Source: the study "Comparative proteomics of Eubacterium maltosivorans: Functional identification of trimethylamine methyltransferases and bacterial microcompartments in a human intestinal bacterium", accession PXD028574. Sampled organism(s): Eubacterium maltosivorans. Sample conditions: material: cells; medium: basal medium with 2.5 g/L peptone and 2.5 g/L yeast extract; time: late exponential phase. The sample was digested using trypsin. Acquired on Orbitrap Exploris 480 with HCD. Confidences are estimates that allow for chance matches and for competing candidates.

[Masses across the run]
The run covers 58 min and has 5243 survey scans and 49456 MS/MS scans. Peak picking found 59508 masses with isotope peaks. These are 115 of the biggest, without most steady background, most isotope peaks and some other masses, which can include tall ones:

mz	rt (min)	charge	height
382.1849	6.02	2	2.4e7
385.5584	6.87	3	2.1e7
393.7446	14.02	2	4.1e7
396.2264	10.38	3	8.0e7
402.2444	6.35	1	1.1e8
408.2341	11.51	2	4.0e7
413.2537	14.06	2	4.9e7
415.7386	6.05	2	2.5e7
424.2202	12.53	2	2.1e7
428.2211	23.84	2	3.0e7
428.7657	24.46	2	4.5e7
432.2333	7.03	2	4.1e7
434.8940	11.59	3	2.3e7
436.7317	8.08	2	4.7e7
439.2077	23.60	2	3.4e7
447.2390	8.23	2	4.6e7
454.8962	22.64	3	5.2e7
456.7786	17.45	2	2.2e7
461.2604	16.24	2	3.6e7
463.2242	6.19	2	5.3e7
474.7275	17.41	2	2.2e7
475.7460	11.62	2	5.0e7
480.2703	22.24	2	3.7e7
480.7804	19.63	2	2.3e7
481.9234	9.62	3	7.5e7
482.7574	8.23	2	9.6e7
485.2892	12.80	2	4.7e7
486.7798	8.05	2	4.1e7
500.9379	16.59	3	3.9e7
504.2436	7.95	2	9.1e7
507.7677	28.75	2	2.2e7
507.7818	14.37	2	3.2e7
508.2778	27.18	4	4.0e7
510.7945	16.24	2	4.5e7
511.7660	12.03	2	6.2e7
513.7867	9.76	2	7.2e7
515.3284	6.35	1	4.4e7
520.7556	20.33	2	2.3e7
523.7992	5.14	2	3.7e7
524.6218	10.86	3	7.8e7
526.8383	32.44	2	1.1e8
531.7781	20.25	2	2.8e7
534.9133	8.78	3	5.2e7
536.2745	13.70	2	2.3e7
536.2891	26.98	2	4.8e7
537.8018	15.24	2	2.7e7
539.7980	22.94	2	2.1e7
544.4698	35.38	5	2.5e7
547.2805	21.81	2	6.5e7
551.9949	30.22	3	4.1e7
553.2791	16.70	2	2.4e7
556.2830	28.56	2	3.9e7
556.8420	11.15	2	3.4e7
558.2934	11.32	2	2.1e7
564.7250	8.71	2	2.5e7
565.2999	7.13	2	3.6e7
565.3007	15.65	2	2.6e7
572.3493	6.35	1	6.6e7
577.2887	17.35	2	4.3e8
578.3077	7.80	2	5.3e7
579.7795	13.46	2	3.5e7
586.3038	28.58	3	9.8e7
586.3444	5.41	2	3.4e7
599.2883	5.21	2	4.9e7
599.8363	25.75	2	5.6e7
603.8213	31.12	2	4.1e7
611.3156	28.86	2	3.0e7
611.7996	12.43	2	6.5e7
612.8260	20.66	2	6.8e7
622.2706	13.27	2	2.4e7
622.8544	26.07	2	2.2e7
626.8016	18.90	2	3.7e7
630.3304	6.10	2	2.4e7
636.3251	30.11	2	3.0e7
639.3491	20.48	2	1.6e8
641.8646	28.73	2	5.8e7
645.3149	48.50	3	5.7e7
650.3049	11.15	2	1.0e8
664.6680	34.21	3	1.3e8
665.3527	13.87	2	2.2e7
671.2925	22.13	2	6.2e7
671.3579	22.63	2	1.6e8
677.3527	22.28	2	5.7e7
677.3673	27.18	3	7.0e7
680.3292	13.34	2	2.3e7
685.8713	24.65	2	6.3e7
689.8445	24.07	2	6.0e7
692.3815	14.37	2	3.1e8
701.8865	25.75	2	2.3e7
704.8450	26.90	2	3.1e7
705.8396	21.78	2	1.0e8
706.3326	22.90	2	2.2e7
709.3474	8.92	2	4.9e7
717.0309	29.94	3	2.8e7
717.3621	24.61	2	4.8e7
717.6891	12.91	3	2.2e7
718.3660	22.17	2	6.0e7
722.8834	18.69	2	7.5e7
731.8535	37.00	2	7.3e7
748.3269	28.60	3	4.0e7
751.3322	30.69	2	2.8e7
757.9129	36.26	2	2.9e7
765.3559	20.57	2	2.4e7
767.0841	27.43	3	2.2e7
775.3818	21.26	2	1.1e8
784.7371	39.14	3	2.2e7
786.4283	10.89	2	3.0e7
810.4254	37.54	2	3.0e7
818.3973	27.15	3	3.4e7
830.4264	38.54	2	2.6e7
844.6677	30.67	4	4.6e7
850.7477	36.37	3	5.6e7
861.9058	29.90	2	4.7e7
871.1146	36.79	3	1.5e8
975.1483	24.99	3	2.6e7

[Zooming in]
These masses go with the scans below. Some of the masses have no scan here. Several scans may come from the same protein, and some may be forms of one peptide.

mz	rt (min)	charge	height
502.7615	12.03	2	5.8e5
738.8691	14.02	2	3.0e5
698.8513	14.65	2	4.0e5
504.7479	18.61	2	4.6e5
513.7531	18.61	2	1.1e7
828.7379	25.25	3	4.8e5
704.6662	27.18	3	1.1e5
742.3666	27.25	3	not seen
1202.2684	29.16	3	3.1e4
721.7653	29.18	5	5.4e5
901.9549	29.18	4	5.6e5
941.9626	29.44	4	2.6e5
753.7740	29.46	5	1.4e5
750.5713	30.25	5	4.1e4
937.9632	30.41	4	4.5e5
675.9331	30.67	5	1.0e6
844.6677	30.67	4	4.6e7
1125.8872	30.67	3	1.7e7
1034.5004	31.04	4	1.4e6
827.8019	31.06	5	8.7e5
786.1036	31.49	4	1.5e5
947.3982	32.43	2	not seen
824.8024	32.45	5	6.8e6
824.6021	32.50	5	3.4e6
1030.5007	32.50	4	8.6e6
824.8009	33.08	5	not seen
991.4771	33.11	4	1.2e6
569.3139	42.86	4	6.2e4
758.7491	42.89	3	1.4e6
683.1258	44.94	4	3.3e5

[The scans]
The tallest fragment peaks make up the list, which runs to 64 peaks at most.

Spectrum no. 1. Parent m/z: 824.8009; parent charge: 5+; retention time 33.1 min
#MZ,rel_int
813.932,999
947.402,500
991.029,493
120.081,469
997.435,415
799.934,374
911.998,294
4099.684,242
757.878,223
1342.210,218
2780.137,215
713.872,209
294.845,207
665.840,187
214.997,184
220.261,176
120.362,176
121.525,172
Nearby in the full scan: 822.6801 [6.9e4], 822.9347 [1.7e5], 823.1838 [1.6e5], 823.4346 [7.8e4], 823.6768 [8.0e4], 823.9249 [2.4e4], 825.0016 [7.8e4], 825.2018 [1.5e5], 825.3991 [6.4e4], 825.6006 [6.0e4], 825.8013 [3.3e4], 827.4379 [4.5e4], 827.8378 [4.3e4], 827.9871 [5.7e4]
Peptide candidates:
1) EILRPVNRFEGN[Deamidated]SIPVSAFVDNEDGTYMAGSSAYEKR | 30%
2) EILRPVN[Deamidated]RFEGNSIPVSAFVDNEDGTYMAGSSAYEKR | 25%
The doubt is over which residue is modified.
From: Pyruvate:ferredoxin oxidoreductase (nifJ, A0A4P9C5U9), if the peptide is right
What each peak is, taking the likeliest candidate:
y17++ 947.402
b12++ 713.872
b14++ +SI 813.932
b16++ +PV 911.998
b18++ +SA 991.029
F immonium 120.081

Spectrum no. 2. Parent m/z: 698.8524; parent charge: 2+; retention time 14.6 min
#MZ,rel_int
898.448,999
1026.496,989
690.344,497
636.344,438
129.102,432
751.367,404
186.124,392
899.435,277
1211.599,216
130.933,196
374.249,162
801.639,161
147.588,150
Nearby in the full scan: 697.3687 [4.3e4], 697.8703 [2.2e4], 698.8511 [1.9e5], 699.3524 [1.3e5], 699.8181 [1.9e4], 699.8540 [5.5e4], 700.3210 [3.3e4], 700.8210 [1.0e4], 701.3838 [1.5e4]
Peptide candidates:
1) ANGKQFDGLQYR | 90%
From: Pyruvate:ferredoxin oxidoreductase (nifJ, A0A4P9C5U9)
What each peak is:
y5 636.344
y6 +D 751.367
y7 +F 898.448
y8 +Q 1026.496
y10 +GK 1211.599
precursor-NH3++ 690.344
int. GK 186.124

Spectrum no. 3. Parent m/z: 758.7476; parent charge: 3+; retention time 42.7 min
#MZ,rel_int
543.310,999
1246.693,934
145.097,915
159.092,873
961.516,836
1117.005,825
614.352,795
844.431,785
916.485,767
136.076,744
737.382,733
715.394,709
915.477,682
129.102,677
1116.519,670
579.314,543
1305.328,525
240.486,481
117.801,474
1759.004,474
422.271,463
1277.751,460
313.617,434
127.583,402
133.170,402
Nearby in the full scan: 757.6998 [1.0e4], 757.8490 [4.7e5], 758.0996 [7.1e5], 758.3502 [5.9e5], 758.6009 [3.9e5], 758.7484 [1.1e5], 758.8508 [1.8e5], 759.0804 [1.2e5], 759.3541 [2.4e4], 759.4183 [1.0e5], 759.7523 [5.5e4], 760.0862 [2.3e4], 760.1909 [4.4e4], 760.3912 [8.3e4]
Peptide candidates:
1) IRETIANYLTAIAETAPEAVK | 90%
From: Pyruvate:ferredoxin oxidoreductase (nifJ, A0A4P9C5U9)
What each peak is:
y5 543.310
y6 +A 614.352
y7 +T 715.394
y8 +E 844.431
y9 +A 915.477
b8 961.516
b11 +LTA 1246.693
y1-H2O 129.102
b10-H2O++ 579.314
Y immonium 136.076
y9 isotope 916.485

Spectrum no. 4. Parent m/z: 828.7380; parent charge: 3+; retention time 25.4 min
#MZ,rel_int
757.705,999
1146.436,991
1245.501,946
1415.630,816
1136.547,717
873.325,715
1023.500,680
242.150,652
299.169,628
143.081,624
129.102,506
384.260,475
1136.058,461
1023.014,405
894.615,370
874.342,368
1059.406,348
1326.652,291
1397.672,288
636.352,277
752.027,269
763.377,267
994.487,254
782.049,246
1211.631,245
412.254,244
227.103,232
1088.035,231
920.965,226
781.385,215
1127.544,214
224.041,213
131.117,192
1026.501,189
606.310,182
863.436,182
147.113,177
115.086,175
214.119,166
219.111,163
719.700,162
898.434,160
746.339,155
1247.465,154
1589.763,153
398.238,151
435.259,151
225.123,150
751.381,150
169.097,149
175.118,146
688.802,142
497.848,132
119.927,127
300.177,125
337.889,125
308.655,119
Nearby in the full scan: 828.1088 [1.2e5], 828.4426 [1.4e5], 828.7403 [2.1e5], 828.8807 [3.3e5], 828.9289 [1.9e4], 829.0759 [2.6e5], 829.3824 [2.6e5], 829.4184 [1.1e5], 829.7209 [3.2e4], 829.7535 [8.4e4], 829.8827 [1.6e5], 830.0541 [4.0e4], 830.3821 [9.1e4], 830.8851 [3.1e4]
Compared with scan 2, this peptide measures about 1087.50 Da heavier. The peaks in common include scan 2's y5, y6, y7 and y8.
Peptide candidates:
1) AAAPEGFDSIKAN[Deamidated]GKQFDGLQYR | 90%
From: Pyruvate:ferredoxin oxidoreductase (nifJ, A0A4P9C5U9)
What each peak is:
y1 +R 175.118
y5 636.352
y6 +D 751.381
y7 +F 898.434
y8 +Q 1026.501
y10 +GK 1211.631
y10++ 606.310
y11 +N[Deamidated] 1326.652
y12 +A 1397.672
y13++ +K 763.377
y15++ +SI 863.436
y16++ +D 920.965
y17++ +F 994.487
y18++ +G 1023.014
y20++ +PE 1136.058
y20+++ 757.705
y21+++ +A 781.385
b2 +AA 143.081
b3 +A 214.119
y20-NH3++ 1127.544
a2 115.086
int. GLQ 299.169

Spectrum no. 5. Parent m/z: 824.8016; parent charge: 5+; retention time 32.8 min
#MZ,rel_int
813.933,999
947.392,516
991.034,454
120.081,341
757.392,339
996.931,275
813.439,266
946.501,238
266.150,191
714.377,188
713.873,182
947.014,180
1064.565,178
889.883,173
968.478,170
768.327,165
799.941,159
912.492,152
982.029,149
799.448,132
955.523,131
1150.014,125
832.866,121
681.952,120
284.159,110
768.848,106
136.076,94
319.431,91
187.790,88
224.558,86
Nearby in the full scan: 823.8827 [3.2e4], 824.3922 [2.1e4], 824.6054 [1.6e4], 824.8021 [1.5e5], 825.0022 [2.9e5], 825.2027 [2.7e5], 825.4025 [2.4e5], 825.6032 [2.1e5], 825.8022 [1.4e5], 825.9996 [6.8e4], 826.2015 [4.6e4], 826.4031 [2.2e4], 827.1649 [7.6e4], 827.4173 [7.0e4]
Peptide candidates:
1) EILRPVNRFEGN[Deamidated]SIPVSAFVDNEDGTYMAGSSAYEKR | 45%
2) EILRPVN[Deamidated]RFEGNSIPVSAFVDNEDGTYMAGSSAYEKR | 40%
The doubt is over which residue is modified.
From: Pyruvate:ferredoxin oxidoreductase (nifJ, A0A4P9C5U9)
What each peak is, taking the likeliest candidate:
y9 968.478
y15++ 832.866
y16++ +N 889.883
y17++ +D 947.392
y18++ +V 996.931
b12++ 713.873
b13++ +S 757.392
b14++ +I 813.933
b17++ +PVS 955.523
b18++ +A 991.034
b19++ +F 1064.565
b17-H2O++ 946.501
b18-H2O++ 982.029
int. PVS-H2O 266.150
int. PVS 284.159
F immonium 120.081
Y immonium 136.076
b12++ isotope 714.377

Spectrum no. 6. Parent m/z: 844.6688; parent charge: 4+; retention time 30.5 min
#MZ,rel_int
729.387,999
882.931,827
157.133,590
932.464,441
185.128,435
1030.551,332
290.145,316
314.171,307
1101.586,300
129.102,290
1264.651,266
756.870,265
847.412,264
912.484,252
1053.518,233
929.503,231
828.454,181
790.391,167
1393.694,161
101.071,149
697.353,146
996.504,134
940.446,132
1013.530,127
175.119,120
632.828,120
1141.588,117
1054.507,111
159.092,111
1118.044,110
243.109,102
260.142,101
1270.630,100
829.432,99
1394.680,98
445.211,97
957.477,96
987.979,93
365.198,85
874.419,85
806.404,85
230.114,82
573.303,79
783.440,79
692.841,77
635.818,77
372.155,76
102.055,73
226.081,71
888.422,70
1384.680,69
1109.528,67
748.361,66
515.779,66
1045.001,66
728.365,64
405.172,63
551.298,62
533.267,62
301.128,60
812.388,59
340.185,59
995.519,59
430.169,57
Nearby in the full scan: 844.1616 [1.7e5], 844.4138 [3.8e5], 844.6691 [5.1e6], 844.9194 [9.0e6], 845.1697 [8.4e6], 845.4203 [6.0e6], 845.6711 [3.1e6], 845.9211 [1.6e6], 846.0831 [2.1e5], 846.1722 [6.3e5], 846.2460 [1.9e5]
Peptide candidates:
1) ALEMKPLETQENQVANWEYATTVPVKDDR | 99%
From: Pyruvate:ferredoxin oxidoreductase (nifJ, A0A4P9C5U9)
What each peak is:
y1 +R 175.119
y2 +D 290.145
y3 +D 405.172
y4 +K 533.267
y6 +PV 729.387
y6++ 365.198
y7 +V 828.454
y8 +T 929.503
y9 +T 1030.551
y9++ 515.779
y10 +A 1101.586
y10++ 551.298
y11 +Y 1264.651
y11++ 632.828
y12 +E 1393.694
y12++ 697.353
y13++ +W 790.391
y14++ +N 847.412
y15++ +A 882.931
y16++ +V 932.464
y18++ +NQ 1053.518
y19++ +E 1118.044
b2 +AL 185.128
b3 +E 314.171
b4 +M 445.211
b5 +K 573.303
b7 +PL 783.440
b8 +E 912.484
b9 +T 1013.530
b10 +Q 1141.588
b11 +E 1270.630
b11++ 635.818
b12 +N 1384.680
b12++ 692.841
b13++ +Q 756.870
b14++ +V 806.404
y15-NH3++ 874.419
y17-NH3++ 987.979
y18-NH3++ 1045.001
y19-NH3++ 1109.528
b9-H2O 995.519
b13-NH3++ 748.361
a2 157.133
int. TQ 230.114
int. NQ 243.109
int. MK 260.142
int. NW 301.128
int. PLE 340.185
int. NWE 430.169
Q immonium 101.071
E immonium 102.055
W immonium 159.092

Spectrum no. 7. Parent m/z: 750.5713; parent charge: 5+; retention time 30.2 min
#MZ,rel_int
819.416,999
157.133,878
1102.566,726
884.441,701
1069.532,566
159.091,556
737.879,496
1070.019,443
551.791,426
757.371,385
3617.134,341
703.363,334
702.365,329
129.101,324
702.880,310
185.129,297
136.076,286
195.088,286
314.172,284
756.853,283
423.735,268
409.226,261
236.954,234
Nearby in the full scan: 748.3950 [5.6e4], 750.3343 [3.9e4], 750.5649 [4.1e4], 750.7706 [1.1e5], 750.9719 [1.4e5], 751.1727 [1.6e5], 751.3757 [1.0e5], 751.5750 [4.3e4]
Relative to scan 6, this peptide measures about 373.17 Da heavier. Shared peaks include that scan's b2 and b3. Moved by the same mass, divided by the ion's charge: that scan's y6 to 1102.566 (y9 here), y6++ to 551.791 (y9++ here), y9++ to 702.365 (y12++ here), y10++ to 737.879 (y13++ here), y11++ to 819.416 (y14++ here).
Peptide candidates:
1) ALEMKPLETQENQVANWEYATTVPVKDDRMNK | 60%
From: Pyruvate:ferredoxin oxidoreductase (nifJ, A0A4P9C5U9), if the peptide is right
What each peak is:
y9 1102.566
y9++ 551.791
y12++ +TTV 702.365
y13++ +A 737.879
y14++ +Y 819.416
y18++ 1069.532
b2 +AL 185.129
b3 +E 314.172
y1-H2O 129.101
a2 157.133
Y immonium 136.076
W immonium 159.091

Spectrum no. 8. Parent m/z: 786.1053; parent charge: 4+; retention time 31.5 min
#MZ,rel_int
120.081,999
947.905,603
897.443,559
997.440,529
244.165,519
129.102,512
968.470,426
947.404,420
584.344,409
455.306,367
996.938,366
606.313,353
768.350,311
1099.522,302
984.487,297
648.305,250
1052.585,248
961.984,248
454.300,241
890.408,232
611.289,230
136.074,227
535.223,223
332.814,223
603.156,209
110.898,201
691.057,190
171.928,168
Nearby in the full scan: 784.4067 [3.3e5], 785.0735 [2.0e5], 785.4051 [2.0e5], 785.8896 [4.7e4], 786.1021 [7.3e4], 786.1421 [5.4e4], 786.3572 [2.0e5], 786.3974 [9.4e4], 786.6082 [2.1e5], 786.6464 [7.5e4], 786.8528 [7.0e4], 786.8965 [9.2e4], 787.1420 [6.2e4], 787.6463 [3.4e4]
Peptide candidates:
1) FEGNSIPVSAFVDNEDGTYMAGSSAYEKR | 90%
From: Pyruvate:ferredoxin oxidoreductase (nifJ, A0A4P9C5U9)
What each peak is:
y8 897.443
y9 +A 968.470
y10 +M 1099.522
y14++ 768.350
y17++ +DNE 947.404
y18++ +V 996.938
b5 535.223
b6 +I 648.305
b10-H2O 984.487
F immonium 120.081
Y immonium 136.074
y17++ isotope 947.905
y18++ isotope 997.440

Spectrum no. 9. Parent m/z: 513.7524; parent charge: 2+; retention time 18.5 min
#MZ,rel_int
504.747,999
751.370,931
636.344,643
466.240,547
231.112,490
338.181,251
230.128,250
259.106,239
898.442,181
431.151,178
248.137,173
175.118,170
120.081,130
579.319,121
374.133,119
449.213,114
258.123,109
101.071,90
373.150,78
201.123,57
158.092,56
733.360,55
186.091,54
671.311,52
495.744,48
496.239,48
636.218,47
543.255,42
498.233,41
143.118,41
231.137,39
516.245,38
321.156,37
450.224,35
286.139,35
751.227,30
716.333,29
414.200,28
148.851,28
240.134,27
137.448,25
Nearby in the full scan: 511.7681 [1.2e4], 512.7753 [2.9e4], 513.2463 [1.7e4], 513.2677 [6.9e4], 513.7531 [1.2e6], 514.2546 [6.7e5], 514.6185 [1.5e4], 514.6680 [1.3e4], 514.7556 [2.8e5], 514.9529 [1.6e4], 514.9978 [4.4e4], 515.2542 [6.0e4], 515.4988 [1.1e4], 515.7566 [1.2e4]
Against scan 2, the neutral mass is about 370.20 Da lighter. The peaks in common include scan 2's y5, y6 and y7.
Peptide candidates:
1) QFDGLQYR | 99%
From: Pyruvate:ferredoxin oxidoreductase (nifJ, A0A4P9C5U9)
What each peak is:
y1 +R 175.118
y2 +Y 338.181
y3 +Q 466.240
y4 +L 579.319
y5 +G 636.344
y6 +D 751.370
y7 +F 898.442
y1-NH3 158.092
y2-NH3 321.156
y3-NH3 449.213
y6-H2O 733.360
b2-H2O 258.123
b2-NH3 259.106
b3-H2O 373.150
b3-NH3 374.133
b4-NH3 431.151
b5-H2O 543.255
b6-H2O 671.311
a1 101.071
a2 248.137
precursor-H2O++ 504.747
int. DGL 286.139
int. DGLQ 414.200
F immonium 120.081

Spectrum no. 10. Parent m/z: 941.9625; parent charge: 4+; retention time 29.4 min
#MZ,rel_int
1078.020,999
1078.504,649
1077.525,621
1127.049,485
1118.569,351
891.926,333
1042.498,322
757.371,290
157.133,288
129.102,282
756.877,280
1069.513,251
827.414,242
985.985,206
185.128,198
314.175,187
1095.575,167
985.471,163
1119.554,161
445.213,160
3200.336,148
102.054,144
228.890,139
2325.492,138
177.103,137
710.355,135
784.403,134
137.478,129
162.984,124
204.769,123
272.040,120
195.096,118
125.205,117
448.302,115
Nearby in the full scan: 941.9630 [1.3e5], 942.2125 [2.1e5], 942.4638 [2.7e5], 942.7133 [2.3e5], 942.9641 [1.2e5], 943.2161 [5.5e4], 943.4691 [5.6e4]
Against scan 6, the neutral mass is about 389.17 Da heavier. Shared peaks include that scan's b2, b3, b4 and b13++. Shifted by that mass, divided by the ion's charge: scan 6's y6 to 1118.569 (y9 here), y9++ to 710.355 (y12++ here), y11++ to 827.414 (y14++ here), y12++ to 891.926 (y15++ here), y15++ to 1077.525 (y18++ here).
Peptide candidates:
1) ALEMKPLETQENQVANWEYATTVPVKDDRM[Oxidation]NK | 90%
From: Pyruvate:ferredoxin oxidoreductase (nifJ, A0A4P9C5U9)
What each peak is:
y9 1118.569
y12++ +TTV 710.355
y14++ +YA 827.414
y15++ +E 891.926
y18++ +ANW 1077.525
y19++ +V 1127.049
b2 +AL 185.128
b3 +E 314.175
b4 +M 445.213
b13++ 756.877
y1-H2O 129.102
a2 157.133
E immonium 102.054
y18++ isotope 1078.020

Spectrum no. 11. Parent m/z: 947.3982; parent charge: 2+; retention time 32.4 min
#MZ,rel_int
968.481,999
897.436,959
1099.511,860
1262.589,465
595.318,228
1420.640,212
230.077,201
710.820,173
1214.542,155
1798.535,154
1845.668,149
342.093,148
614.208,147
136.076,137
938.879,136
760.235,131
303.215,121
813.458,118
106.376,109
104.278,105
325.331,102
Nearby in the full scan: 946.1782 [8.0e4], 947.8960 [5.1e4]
Compared with scan 8, this peptide measures about 1247.61 Da lighter. Shared peaks include that scan's y8, y9 and y10.
Peptide candidates:
1) DNEDGTYMAGSSAYEKR | 99%
From: Pyruvate:ferredoxin oxidoreductase (nifJ, A0A4P9C5U9)
What each peak is:
y2 +KR 303.215
y4 +YE 595.318
y8 897.436
y9 +A 968.481
y10 +M 1099.511
y11 +Y 1262.589
y13 +GT 1420.640
y13++ 710.820
b2 +DN 230.077
b3-NH3 342.093
b6-H2O 614.208
precursor-NH3++ 938.879
Y immonium 136.076

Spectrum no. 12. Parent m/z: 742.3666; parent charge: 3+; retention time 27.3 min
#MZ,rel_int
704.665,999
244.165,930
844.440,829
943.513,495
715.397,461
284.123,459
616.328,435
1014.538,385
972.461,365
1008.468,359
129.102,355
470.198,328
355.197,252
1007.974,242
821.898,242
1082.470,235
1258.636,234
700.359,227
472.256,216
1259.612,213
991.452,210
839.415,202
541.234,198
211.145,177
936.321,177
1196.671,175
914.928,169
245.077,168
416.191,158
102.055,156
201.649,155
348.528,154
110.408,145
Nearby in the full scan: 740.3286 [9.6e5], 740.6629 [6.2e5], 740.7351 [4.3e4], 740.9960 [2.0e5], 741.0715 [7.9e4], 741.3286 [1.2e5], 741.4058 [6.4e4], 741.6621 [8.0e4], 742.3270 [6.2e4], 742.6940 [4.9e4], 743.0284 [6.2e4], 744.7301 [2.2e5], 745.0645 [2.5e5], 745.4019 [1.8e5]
Peptide candidates:
1) IPADWANAQDEAVEVKDEPK | 90%
From: Pyruvate:ferredoxin oxidoreductase (nifJ, A0A4P9C5U9)
What each peak is:
y2 +PK 244.165
y5 +KDE 616.328
y6 +V 715.397
y7 +E 844.440
y8 +V 943.513
y8++ 472.256
y9 +A 1014.538
y11 +DE 1258.636
y15++ 821.898
y16++ +W 914.928
y17++ +D 972.461
y18++ +A 1007.974
y19+++ +P 704.665
b2 +IP 211.145
b8 839.415
b10 +QD 1082.470
b18++ 991.452
y1-H2O 129.102
y3-H2O 355.197
int. DE 245.077
int. PAD 284.123
E immonium 102.055
y18++ isotope 1008.468

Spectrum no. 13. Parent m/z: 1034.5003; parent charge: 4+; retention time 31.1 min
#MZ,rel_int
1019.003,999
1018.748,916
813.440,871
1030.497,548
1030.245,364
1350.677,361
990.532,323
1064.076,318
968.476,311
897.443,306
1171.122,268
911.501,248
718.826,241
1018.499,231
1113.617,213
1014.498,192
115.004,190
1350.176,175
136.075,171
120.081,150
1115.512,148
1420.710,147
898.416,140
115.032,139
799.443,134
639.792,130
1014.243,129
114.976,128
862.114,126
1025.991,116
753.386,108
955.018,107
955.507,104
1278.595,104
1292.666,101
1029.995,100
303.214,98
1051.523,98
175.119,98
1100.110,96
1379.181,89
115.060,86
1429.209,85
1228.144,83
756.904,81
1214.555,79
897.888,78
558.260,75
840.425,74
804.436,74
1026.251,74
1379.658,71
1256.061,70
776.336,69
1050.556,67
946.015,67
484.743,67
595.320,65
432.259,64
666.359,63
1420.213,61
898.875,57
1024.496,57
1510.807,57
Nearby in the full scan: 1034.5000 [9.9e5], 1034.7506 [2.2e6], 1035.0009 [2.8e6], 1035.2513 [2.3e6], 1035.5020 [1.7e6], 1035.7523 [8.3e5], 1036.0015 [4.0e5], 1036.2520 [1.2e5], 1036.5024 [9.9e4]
Against scan 11, the neutral mass is about 2241.19 Da heavier. Shared peaks include that scan's y2, y4, y8 and y9.
Peptide candidates:
1) EILRPVNRFEGNSIPVSAFVDNEDGTYM[Oxidation]AGSSAYEKR | 99%
From: Pyruvate:ferredoxin oxidoreductase (nifJ, A0A4P9C5U9)
What each peak is:
y1 +R 175.119
y2 +K 303.214
y3 +E 432.259
y4 +Y 595.320
y5 +A 666.359
y6 +S 753.386
y7 +S 840.425
y8 +G 897.443
y9 +A 968.476
y9++ 484.743
y10 +M[Oxidation] 1115.512
y10++ 558.260
y11 +Y 1278.595
y11++ 639.792
y13++ +GT 718.826
y14++ +D 776.336
y16++ +NE 897.888
b13++ 756.904
b14++ +I 813.440
b16++ +PV 911.501
b17++ +S 955.018
b18++ +A 990.532
b19++ +F 1064.076
b20++ +V 1113.617
b21++ +D 1171.122
b22++ +N 1228.144
b23++ +E 1292.666
b23+++ 862.114
b24++ +D 1350.176
b26++ +GT 1429.209
y10-CH4SO 1051.523
b14-H2O++ 804.436
b17-H2O++ 946.015
b26-H2O++ 1420.213
b26-NH3++ 1420.710
precursor-CH4SO++++ 1018.499
precursor-H2O++++ 1029.995
precursor-NH3++++ 1030.245
F immonium 120.081
Y immonium 136.075
precursor-CH4SO++++ isotope 1018.748
precursor-CH4SO++++ 2nd isotope 1019.003
precursor-NH3++++ isotope 1030.497
b24++ isotope 1350.677

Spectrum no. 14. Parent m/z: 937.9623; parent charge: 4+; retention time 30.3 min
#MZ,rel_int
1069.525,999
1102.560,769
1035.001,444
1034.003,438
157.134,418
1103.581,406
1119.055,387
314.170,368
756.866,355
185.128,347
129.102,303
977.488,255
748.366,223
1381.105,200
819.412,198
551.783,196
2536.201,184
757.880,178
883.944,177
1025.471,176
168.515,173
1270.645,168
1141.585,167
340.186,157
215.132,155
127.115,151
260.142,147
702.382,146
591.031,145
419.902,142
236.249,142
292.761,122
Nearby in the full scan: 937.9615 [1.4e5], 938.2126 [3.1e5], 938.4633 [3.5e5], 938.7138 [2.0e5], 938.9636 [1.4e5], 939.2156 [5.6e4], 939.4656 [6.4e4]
Against scan 10, this peptide measures about 16.00 Da lighter. Recurring here: scan 10's b2, b3 and b13++. Moved by the same mass, divided by the ion's charge: scan 10's y9 to 1102.560, y14++ to 819.412, y15++ to 883.944, y18++ to 1069.525, y19++ to 1119.055.
Peptide candidates:
1) ALEMKPLETQENQVANWEYATTVPVKDDRMNK | 90%
From: Pyruvate:ferredoxin oxidoreductase (nifJ, A0A4P9C5U9)
What each peak is:
y9 1102.560
y9++ 551.783
y12++ +TTV 702.382
y14++ +YA 819.412
y15++ +E 883.944
y17++ +NW 1034.003
y18++ +A 1069.525
y19++ +V 1119.055
b2 +AL 185.128
b3 +E 314.170
b10 1141.585
b11 +E 1270.645
b13++ +NQ 756.866
y1-H2O 129.102
y17-NH3++ 1025.471
b13-NH3++ 748.366
a2 157.134
int. MK 260.142
int. PLE 340.186

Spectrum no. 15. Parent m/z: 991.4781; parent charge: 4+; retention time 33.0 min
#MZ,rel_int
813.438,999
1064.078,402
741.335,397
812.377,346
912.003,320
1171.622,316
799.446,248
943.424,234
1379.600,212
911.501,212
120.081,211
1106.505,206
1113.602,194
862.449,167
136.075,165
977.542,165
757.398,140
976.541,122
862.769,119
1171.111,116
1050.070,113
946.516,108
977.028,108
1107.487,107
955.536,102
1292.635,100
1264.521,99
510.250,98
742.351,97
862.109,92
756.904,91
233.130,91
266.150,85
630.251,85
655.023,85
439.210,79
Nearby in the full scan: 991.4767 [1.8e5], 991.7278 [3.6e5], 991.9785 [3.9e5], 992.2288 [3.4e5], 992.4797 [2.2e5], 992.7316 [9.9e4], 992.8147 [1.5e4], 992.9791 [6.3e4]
Compared with scan 13, this peptide measures about 172.09 Da lighter. The peaks in common include that scan's b13++, b14++, b16++, b19++, b20++, b21++ and b23+++. Shifted by that mass: scan 13's y10 to 943.424 (y9 here).
Peptide candidates:
1) EILRPVNRFEGNSIPVSAFVDNEDGTYMAGSSAYEK | 90%
From: Pyruvate:ferredoxin oxidoreductase (nifJ, A0A4P9C5U9)
What each peak is:
y3 +YEK 439.210
y4 +A 510.250
y7 +GSS 741.335
y8 +A 812.377
y9 +M 943.424
y13 1379.600
b13++ 756.904
b14++ +I 813.438
b16++ +PV 911.501
b19++ +SAF 1064.078
b20++ +V 1113.602
b21++ +D 1171.111
b23+++ +NE 862.109
b17-NH3++ 946.516
F immonium 120.081
Y immonium 136.075
b23+++ isotope 862.449
b16++ isotope 912.003
b21++ isotope 1171.622

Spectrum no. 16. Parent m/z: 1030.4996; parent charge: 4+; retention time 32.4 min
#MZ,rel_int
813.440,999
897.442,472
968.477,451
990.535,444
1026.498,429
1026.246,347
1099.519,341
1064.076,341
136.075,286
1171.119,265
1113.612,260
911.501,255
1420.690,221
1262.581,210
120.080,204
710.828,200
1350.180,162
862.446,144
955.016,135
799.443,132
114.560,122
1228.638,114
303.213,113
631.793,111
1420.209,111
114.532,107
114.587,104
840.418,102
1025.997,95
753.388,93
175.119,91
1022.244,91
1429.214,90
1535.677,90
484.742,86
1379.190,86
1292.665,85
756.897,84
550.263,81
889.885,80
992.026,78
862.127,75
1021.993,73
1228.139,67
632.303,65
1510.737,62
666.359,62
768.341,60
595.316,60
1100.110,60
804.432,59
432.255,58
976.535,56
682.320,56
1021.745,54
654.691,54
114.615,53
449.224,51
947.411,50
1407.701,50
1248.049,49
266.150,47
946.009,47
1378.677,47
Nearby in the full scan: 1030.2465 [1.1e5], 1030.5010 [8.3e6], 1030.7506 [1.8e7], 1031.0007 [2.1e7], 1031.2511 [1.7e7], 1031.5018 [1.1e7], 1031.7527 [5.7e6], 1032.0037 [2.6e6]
Compared with scan 13, this peptide measures about 16.00 Da lighter. Shared peaks include that scan's y3, y4, y5, y6, y7, y8, y9 and y9++. Moved by the same mass, divided by the ion's charge: that scan's y10 to 1099.519, y10++ to 550.263, y11 to 1262.581, y11++ to 631.793, y13++ to 710.828.
Peptide candidates:
1) EILRPVNRFEGNSIPVSAFVDNEDGTYMAGSSAYEKR | 99%
From: Pyruvate:ferredoxin oxidoreductase (nifJ, A0A4P9C5U9)
What each peak is:
y1 +R 175.119
y2 +K 303.213
y3 +E 432.255
y4 +Y 595.316
y5 +A 666.359
y6 +S 753.388
y7 +S 840.418
y8 +G 897.442
y8++ 449.224
y9 +A 968.477
y9++ 484.742
y10 +M 1099.519
y10++ 550.263
y11 +Y 1262.581
y11++ 631.793
y12++ +T 682.320
y13++ +G 710.828
y14 +D 1535.677
y14++ 768.341
y16++ +NE 889.885
b13++ 756.897
b14++ +I 813.440
b16++ +PV 911.501
b17++ +S 955.016
b18++ +A 990.535
b19++ +F 1064.076
b20++ +V 1113.612
b21++ +D 1171.119
b22++ +N 1228.139
b23++ +E 1292.665
b24++ +D 1350.180
b25++ +G 1378.677
b26++ +T 1429.214
b27++ +Y 1510.737
b14-H2O++ 804.432
b17-H2O++ 946.009
b26-H2O++ 1420.209
b26-NH3++ 1420.690
precursor-H2O++++ 1025.997
precursor-NH3++++ 1026.246
F immonium 120.080
Y immonium 136.075
precursor-NH3++++ isotope 1026.498
b22++ isotope 1228.638
b25++ isotope 1379.190

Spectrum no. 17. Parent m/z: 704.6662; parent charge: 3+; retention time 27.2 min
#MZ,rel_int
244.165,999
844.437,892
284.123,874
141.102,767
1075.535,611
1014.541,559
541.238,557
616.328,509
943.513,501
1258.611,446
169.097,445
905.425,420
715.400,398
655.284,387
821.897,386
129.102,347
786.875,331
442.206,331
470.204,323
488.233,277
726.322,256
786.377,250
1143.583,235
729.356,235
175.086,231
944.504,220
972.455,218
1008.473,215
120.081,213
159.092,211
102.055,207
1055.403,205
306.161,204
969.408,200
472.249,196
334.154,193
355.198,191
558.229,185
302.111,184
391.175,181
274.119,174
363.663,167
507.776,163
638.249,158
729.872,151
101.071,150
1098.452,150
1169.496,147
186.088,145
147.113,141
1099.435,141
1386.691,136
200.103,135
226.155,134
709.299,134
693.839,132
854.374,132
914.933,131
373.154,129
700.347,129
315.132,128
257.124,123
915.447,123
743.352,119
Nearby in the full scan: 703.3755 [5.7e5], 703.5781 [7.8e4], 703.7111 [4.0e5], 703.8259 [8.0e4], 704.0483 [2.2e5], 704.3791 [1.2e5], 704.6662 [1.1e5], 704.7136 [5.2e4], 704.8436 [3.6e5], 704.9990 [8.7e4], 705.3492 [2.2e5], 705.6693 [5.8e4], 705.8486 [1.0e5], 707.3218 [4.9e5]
Relative to scan 12, this peptide measures about 113.10 Da lighter. Shared peaks include scan 12's y7, y8, y8++, y9, y11, y15++, y16++ and y17++. Moved by the same mass: that scan's b8 to 726.322 (b7 here).
Peptide candidates:
1) PADWANAQDEAVEVKDEPK | 99%
From: Pyruvate:ferredoxin oxidoreductase (nifJ, A0A4P9C5U9)
What each peak is:
y1 +K 147.113
y2 +P 244.165
y4 +DE 488.233
y5 +K 616.328
y6 +V 715.400
y7 +E 844.437
y8 +V 943.513
y8++ 472.249
y9 +A 1014.541
y9++ 507.776
y10 +E 1143.583
y11 +D 1258.611
y12 +Q 1386.691
y12++ 693.839
y13++ +A 729.356
y14++ +N 786.377
y15++ +A 821.897
y16++ +W 914.933
y17++ +D 972.455
b2 +PA 169.097
b3 +D 284.123
b4 +W 470.204
b5 +A 541.238
b6 +N 655.284
b7 +A 726.322
b8 +Q 854.374
b9 +D 969.408
b10 +E 1098.452
b11 +A 1169.496
y1-H2O 129.102
y2-H2O 226.155
y3-H2O 355.198
b6-NH3 638.249
b7-NH3 709.299
a2 141.102
a4 442.206
int. AN 186.088
int. AQ 200.103
int. ANA 257.124
int. DW-CO 274.119
int. DW 302.111
int. AQD 315.132
Q immonium 101.071
E immonium 102.055
W immonium 159.092
y14++ isotope 786.875

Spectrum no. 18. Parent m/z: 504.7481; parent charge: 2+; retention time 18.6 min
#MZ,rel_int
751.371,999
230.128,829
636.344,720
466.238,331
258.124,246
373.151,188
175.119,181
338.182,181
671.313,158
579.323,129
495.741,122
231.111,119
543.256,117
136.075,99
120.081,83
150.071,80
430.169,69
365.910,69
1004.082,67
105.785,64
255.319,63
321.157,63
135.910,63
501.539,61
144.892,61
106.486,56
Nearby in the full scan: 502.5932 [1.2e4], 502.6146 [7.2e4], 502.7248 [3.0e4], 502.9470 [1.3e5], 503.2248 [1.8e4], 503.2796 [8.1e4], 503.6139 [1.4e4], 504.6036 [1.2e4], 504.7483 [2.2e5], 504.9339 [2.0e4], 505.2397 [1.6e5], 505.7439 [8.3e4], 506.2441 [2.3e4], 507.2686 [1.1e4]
Peptide candidates: no confident match

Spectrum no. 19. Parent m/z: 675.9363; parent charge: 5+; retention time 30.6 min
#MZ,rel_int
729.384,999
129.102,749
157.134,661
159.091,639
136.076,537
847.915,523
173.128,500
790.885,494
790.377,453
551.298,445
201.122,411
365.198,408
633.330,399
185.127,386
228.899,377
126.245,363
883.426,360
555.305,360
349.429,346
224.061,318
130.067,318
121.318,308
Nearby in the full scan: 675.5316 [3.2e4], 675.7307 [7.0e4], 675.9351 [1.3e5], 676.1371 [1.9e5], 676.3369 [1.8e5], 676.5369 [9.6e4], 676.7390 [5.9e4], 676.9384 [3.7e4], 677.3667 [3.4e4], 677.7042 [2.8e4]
Same neutral mass as scan 6, in a different charge state and at about the same time. Shared peaks include scan 6's b2, y6, y6++, y10++ and y13++.
Peptide candidates:
1) ALEMKPLETQENQVANWEYATTVPVKDDR | 60%
From: Pyruvate:ferredoxin oxidoreductase (nifJ, A0A4P9C5U9), if the peptide is right
What each peak is:
y6 729.384
y6++ 365.198
y10++ 551.298
y13++ +WEY 790.377
b2 +AL 185.127
b5-H2O 555.305
a2 157.134
int. TV-CO 173.128
int. TV 201.122
Y immonium 136.076
W immonium 159.091
y13++ isotope 790.885

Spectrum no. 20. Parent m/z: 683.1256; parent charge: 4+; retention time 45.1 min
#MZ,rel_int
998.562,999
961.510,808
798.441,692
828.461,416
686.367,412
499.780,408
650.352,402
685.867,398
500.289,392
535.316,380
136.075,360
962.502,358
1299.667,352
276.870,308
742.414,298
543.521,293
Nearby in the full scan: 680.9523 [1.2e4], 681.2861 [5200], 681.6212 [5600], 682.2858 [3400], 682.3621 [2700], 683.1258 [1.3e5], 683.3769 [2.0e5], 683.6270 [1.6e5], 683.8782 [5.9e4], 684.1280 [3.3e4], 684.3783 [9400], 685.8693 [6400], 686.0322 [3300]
Compared with scan 3, this peptide measures about 455.25 Da heavier. Shared peaks include scan 3's b8. Shifted by that mass: that scan's y5 to 998.562 (y10 here), y8 to 1299.667 (y13 here).
Peptide candidates:
1) IRETIANYLTAIAETAPEAVKAAANK | 90%
From: Pyruvate:ferredoxin oxidoreductase (nifJ, A0A4P9C5U9)
What each peak is:
y10 998.562
y10++ 499.780
y13 +ETA 1299.667
y13++ 650.352
y14++ +A 685.867
y15++ +I 742.414
y17++ +TA 828.461
b4 500.289
b7 +IAN 798.441
b8 +Y 961.510
Y immonium 136.075
y14++ isotope 686.367

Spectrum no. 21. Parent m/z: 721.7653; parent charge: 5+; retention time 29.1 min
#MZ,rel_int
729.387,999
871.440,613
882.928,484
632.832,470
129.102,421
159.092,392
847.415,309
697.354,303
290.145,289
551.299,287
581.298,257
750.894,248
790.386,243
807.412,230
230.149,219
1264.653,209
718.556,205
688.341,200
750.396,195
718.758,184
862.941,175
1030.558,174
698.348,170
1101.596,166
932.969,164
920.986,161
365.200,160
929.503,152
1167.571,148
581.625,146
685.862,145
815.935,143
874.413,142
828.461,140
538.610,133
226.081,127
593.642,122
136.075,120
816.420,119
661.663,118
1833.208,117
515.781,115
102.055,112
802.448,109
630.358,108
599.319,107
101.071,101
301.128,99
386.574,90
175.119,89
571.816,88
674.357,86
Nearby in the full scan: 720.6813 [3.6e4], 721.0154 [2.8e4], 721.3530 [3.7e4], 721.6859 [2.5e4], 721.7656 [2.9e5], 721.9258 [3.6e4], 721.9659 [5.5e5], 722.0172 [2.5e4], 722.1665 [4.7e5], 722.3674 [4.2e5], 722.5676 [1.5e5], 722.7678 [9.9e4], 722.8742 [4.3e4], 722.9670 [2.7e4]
Relative to scan 6, the neutral mass is about 229.14 Da heavier. The peaks in common include that scan's y10, y10++, y11, y11++, y12++, y13++, y14++ and y15++. Moved by the same mass, divided by the ion's charge: scan 6's b4 to 674.357 (b6 here), b5 to 802.448 (b7 here), b11++ to 750.396 (b13++ here), b12++ to 807.412 (b14++ here), b13++ to 871.440 (b15++ here).
Peptide candidates:
1) TKALEMKPLETQENQVANWEYATTVPVKDDR | 99%
From: Pyruvate:ferredoxin oxidoreductase (nifJ, A0A4P9C5U9)
What each peak is:
y1 +R 175.119
y2 +D 290.145
y6 729.387
y6++ 365.200
y7 +V 828.461
y8 +T 929.503
y9 +T 1030.558
y9++ 515.781
y10 +A 1101.596
y10++ 551.299
y11 +Y 1264.653
y11++ 632.832
y12++ +E 697.354
y13++ +W 790.386
y14++ +N 847.415
y15++ +A 882.928
b2 +TK 230.149
b6 674.357
b7 +K 802.448
b12++ 685.862
b13++ +E 750.396
b14++ +N 807.412
b14+++ 538.610
b15++ +Q 871.440
b15+++ 581.298
b16++ +V 920.986
y12-H2O++ 688.341
y15-NH3++ 874.413
b15-NH3++ 862.941
int. NW 301.128
Q immonium 101.071
E immonium 102.055
Y immonium 136.075
W immonium 159.092
b13++ isotope 750.894

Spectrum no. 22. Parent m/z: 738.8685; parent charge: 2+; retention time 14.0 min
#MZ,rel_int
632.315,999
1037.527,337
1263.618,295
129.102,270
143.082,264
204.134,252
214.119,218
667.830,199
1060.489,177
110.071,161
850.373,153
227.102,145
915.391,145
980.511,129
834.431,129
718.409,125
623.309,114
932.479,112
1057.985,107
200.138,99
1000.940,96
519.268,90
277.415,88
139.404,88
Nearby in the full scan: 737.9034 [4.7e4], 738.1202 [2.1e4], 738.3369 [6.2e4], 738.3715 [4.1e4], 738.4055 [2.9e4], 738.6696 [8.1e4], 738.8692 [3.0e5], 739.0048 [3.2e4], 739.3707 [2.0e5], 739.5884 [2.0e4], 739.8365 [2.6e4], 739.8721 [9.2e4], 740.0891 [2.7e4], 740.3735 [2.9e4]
Against scan 4, this peptide measures about 1007.47 Da lighter. The peaks in common include that scan's b2 and b3. Moved by the same mass, divided by the ion's charge: scan 4's y18++ to 519.268 (y10++ here), y20++ to 632.315 (y12++ here).
Peptide candidates:
1) AAAPEGFDSIKAN[Deamidated]GK | 85%
From: Pyruvate:ferredoxin oxidoreductase (nifJ, A0A4P9C5U9)
What each peak is:
y2 +GK 204.134
y7 718.409
y9 +FD 980.511
y10 +G 1037.527
y10++ 519.268
y12 +PE 1263.618
y12++ 632.315
y13++ +A 667.830
b2 +AA 143.082
b3 +A 214.119
y1-H2O 129.102
y12-H2O++ 623.309
int. KA 200.138
int. PE 227.102

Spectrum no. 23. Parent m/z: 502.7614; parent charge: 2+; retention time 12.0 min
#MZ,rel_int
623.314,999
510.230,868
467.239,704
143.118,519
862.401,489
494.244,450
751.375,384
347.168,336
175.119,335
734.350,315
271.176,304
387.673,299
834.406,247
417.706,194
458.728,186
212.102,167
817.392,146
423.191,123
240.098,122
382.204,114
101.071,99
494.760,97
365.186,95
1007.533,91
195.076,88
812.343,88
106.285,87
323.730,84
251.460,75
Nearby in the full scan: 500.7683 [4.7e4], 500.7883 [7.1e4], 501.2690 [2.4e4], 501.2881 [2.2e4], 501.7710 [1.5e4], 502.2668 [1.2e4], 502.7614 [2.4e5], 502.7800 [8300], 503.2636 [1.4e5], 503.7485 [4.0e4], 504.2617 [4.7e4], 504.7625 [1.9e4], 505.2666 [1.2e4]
Peptide candidates:
1) AVT[Dehydrated]QLYGDR | 90%
From: Pyruvate:ferredoxin oxidoreductase (nifJ, A0A4P9C5U9)
What each peak is:
y1 +R 175.119
y3 +GD 347.168
y4 +Y 510.230
y5 +L 623.314
y6 +Q 751.375
y7 +T[Dehydrated] 834.406
y7++ 417.706
y8++ +V 467.239
b4 382.204
y6-NH3 734.350
y7-NH3 817.392
y8-NH3++ 458.728
b4-NH3 365.186
a2 143.118
precursor-NH3++ 494.244
int. T[Dehydrated]Q 212.102
Q immonium 101.071

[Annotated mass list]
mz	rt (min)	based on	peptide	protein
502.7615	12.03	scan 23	AVT[Dehydrated]QLYGDR	nifJ
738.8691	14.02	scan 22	AAAPEGFDSIKAN[Deamidated]GK	nifJ
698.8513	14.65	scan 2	ANGKQFDGLQYR	nifJ
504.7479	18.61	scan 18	unknown	-
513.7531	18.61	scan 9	QFDGLQYR	nifJ
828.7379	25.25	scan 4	AAAPEGFDSIKAN[Deamidated]GKQFDGLQYR	nifJ
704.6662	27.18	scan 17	PADWANAQDEAVEVKDEPK	nifJ
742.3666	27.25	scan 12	IPADWANAQDEAVEVKDEPK	nifJ
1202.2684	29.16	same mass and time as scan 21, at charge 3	TKALEMKPLETQENQVANWEYATTVPVKDDR	nifJ
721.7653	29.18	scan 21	TKALEMKPLETQENQVANWEYATTVPVKDDR	nifJ
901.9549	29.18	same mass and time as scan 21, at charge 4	TKALEMKPLETQENQVANWEYATTVPVKDDR	nifJ
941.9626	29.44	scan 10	ALEMKPLETQENQVANWEYATTVPVKDDRM[Oxidation]NK	nifJ
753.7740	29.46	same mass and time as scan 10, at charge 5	ALEMKPLETQENQVANWEYATTVPVKDDRM[Oxidation]NK	nifJ
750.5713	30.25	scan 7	ALEMKPLETQENQVANWEYATTVPVKDDRMNK (uncertain)	nifJ, if the peptide is right
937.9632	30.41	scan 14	ALEMKPLETQENQVANWEYATTVPVKDDRMNK	nifJ
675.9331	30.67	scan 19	ALEMKPLETQENQVANWEYATTVPVKDDR (uncertain)	nifJ, if the peptide is right
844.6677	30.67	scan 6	ALEMKPLETQENQVANWEYATTVPVKDDR	nifJ
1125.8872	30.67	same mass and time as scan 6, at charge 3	ALEMKPLETQENQVANWEYATTVPVKDDR	nifJ
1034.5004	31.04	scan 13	EILRPVNRFEGNSIPVSAFVDNEDGTYM[Oxidation]AGSSAYEKR	nifJ
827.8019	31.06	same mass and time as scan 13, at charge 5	EILRPVNRFEGNSIPVSAFVDNEDGTYM[Oxidation]AGSSAYEKR	nifJ
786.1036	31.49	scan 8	FEGNSIPVSAFVDNEDGTYMAGSSAYEKR	nifJ
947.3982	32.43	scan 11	DNEDGTYMAGSSAYEKR	nifJ
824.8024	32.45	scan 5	EILRPVNRFEGN[Deamidated]SIPVSAFVDNEDGTYMAGSSAYEKR (site uncertain)	nifJ
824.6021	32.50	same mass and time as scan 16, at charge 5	EILRPVNRFEGNSIPVSAFVDNEDGTYMAGSSAYEKR	nifJ
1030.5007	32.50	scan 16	EILRPVNRFEGNSIPVSAFVDNEDGTYMAGSSAYEKR	nifJ
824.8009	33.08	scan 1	EILRPVNRFEGN[Deamidated]SIPVSAFVDNEDGTYMAGSSAYEKR (only a guess)	nifJ, if the peptide is right
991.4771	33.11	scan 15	EILRPVNRFEGNSIPVSAFVDNEDGTYMAGSSAYEK	nifJ
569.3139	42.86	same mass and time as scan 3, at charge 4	IRETIANYLTAIAETAPEAVK	nifJ
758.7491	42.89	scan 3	IRETIANYLTAIAETAPEAVK	nifJ
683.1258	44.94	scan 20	IRETIANYLTAIAETAPEAVKAAANK	nifJ

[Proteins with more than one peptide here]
- Scans 2, 3, 4, 5, 6, 8, 9, 10, 11, 12, 13, 14, 15, 16, 17, 20, 21, 22 and 23: 16 peptides of Pyruvate:ferredoxin oxidoreductase (nifJ, A0A4P9C5U9). These scans cover residues 618-637, 641-677, 717-739, 761-794, 824-832 and 887-912 of its 1178 residues. Scans 1, 7 and 19 may belong here too.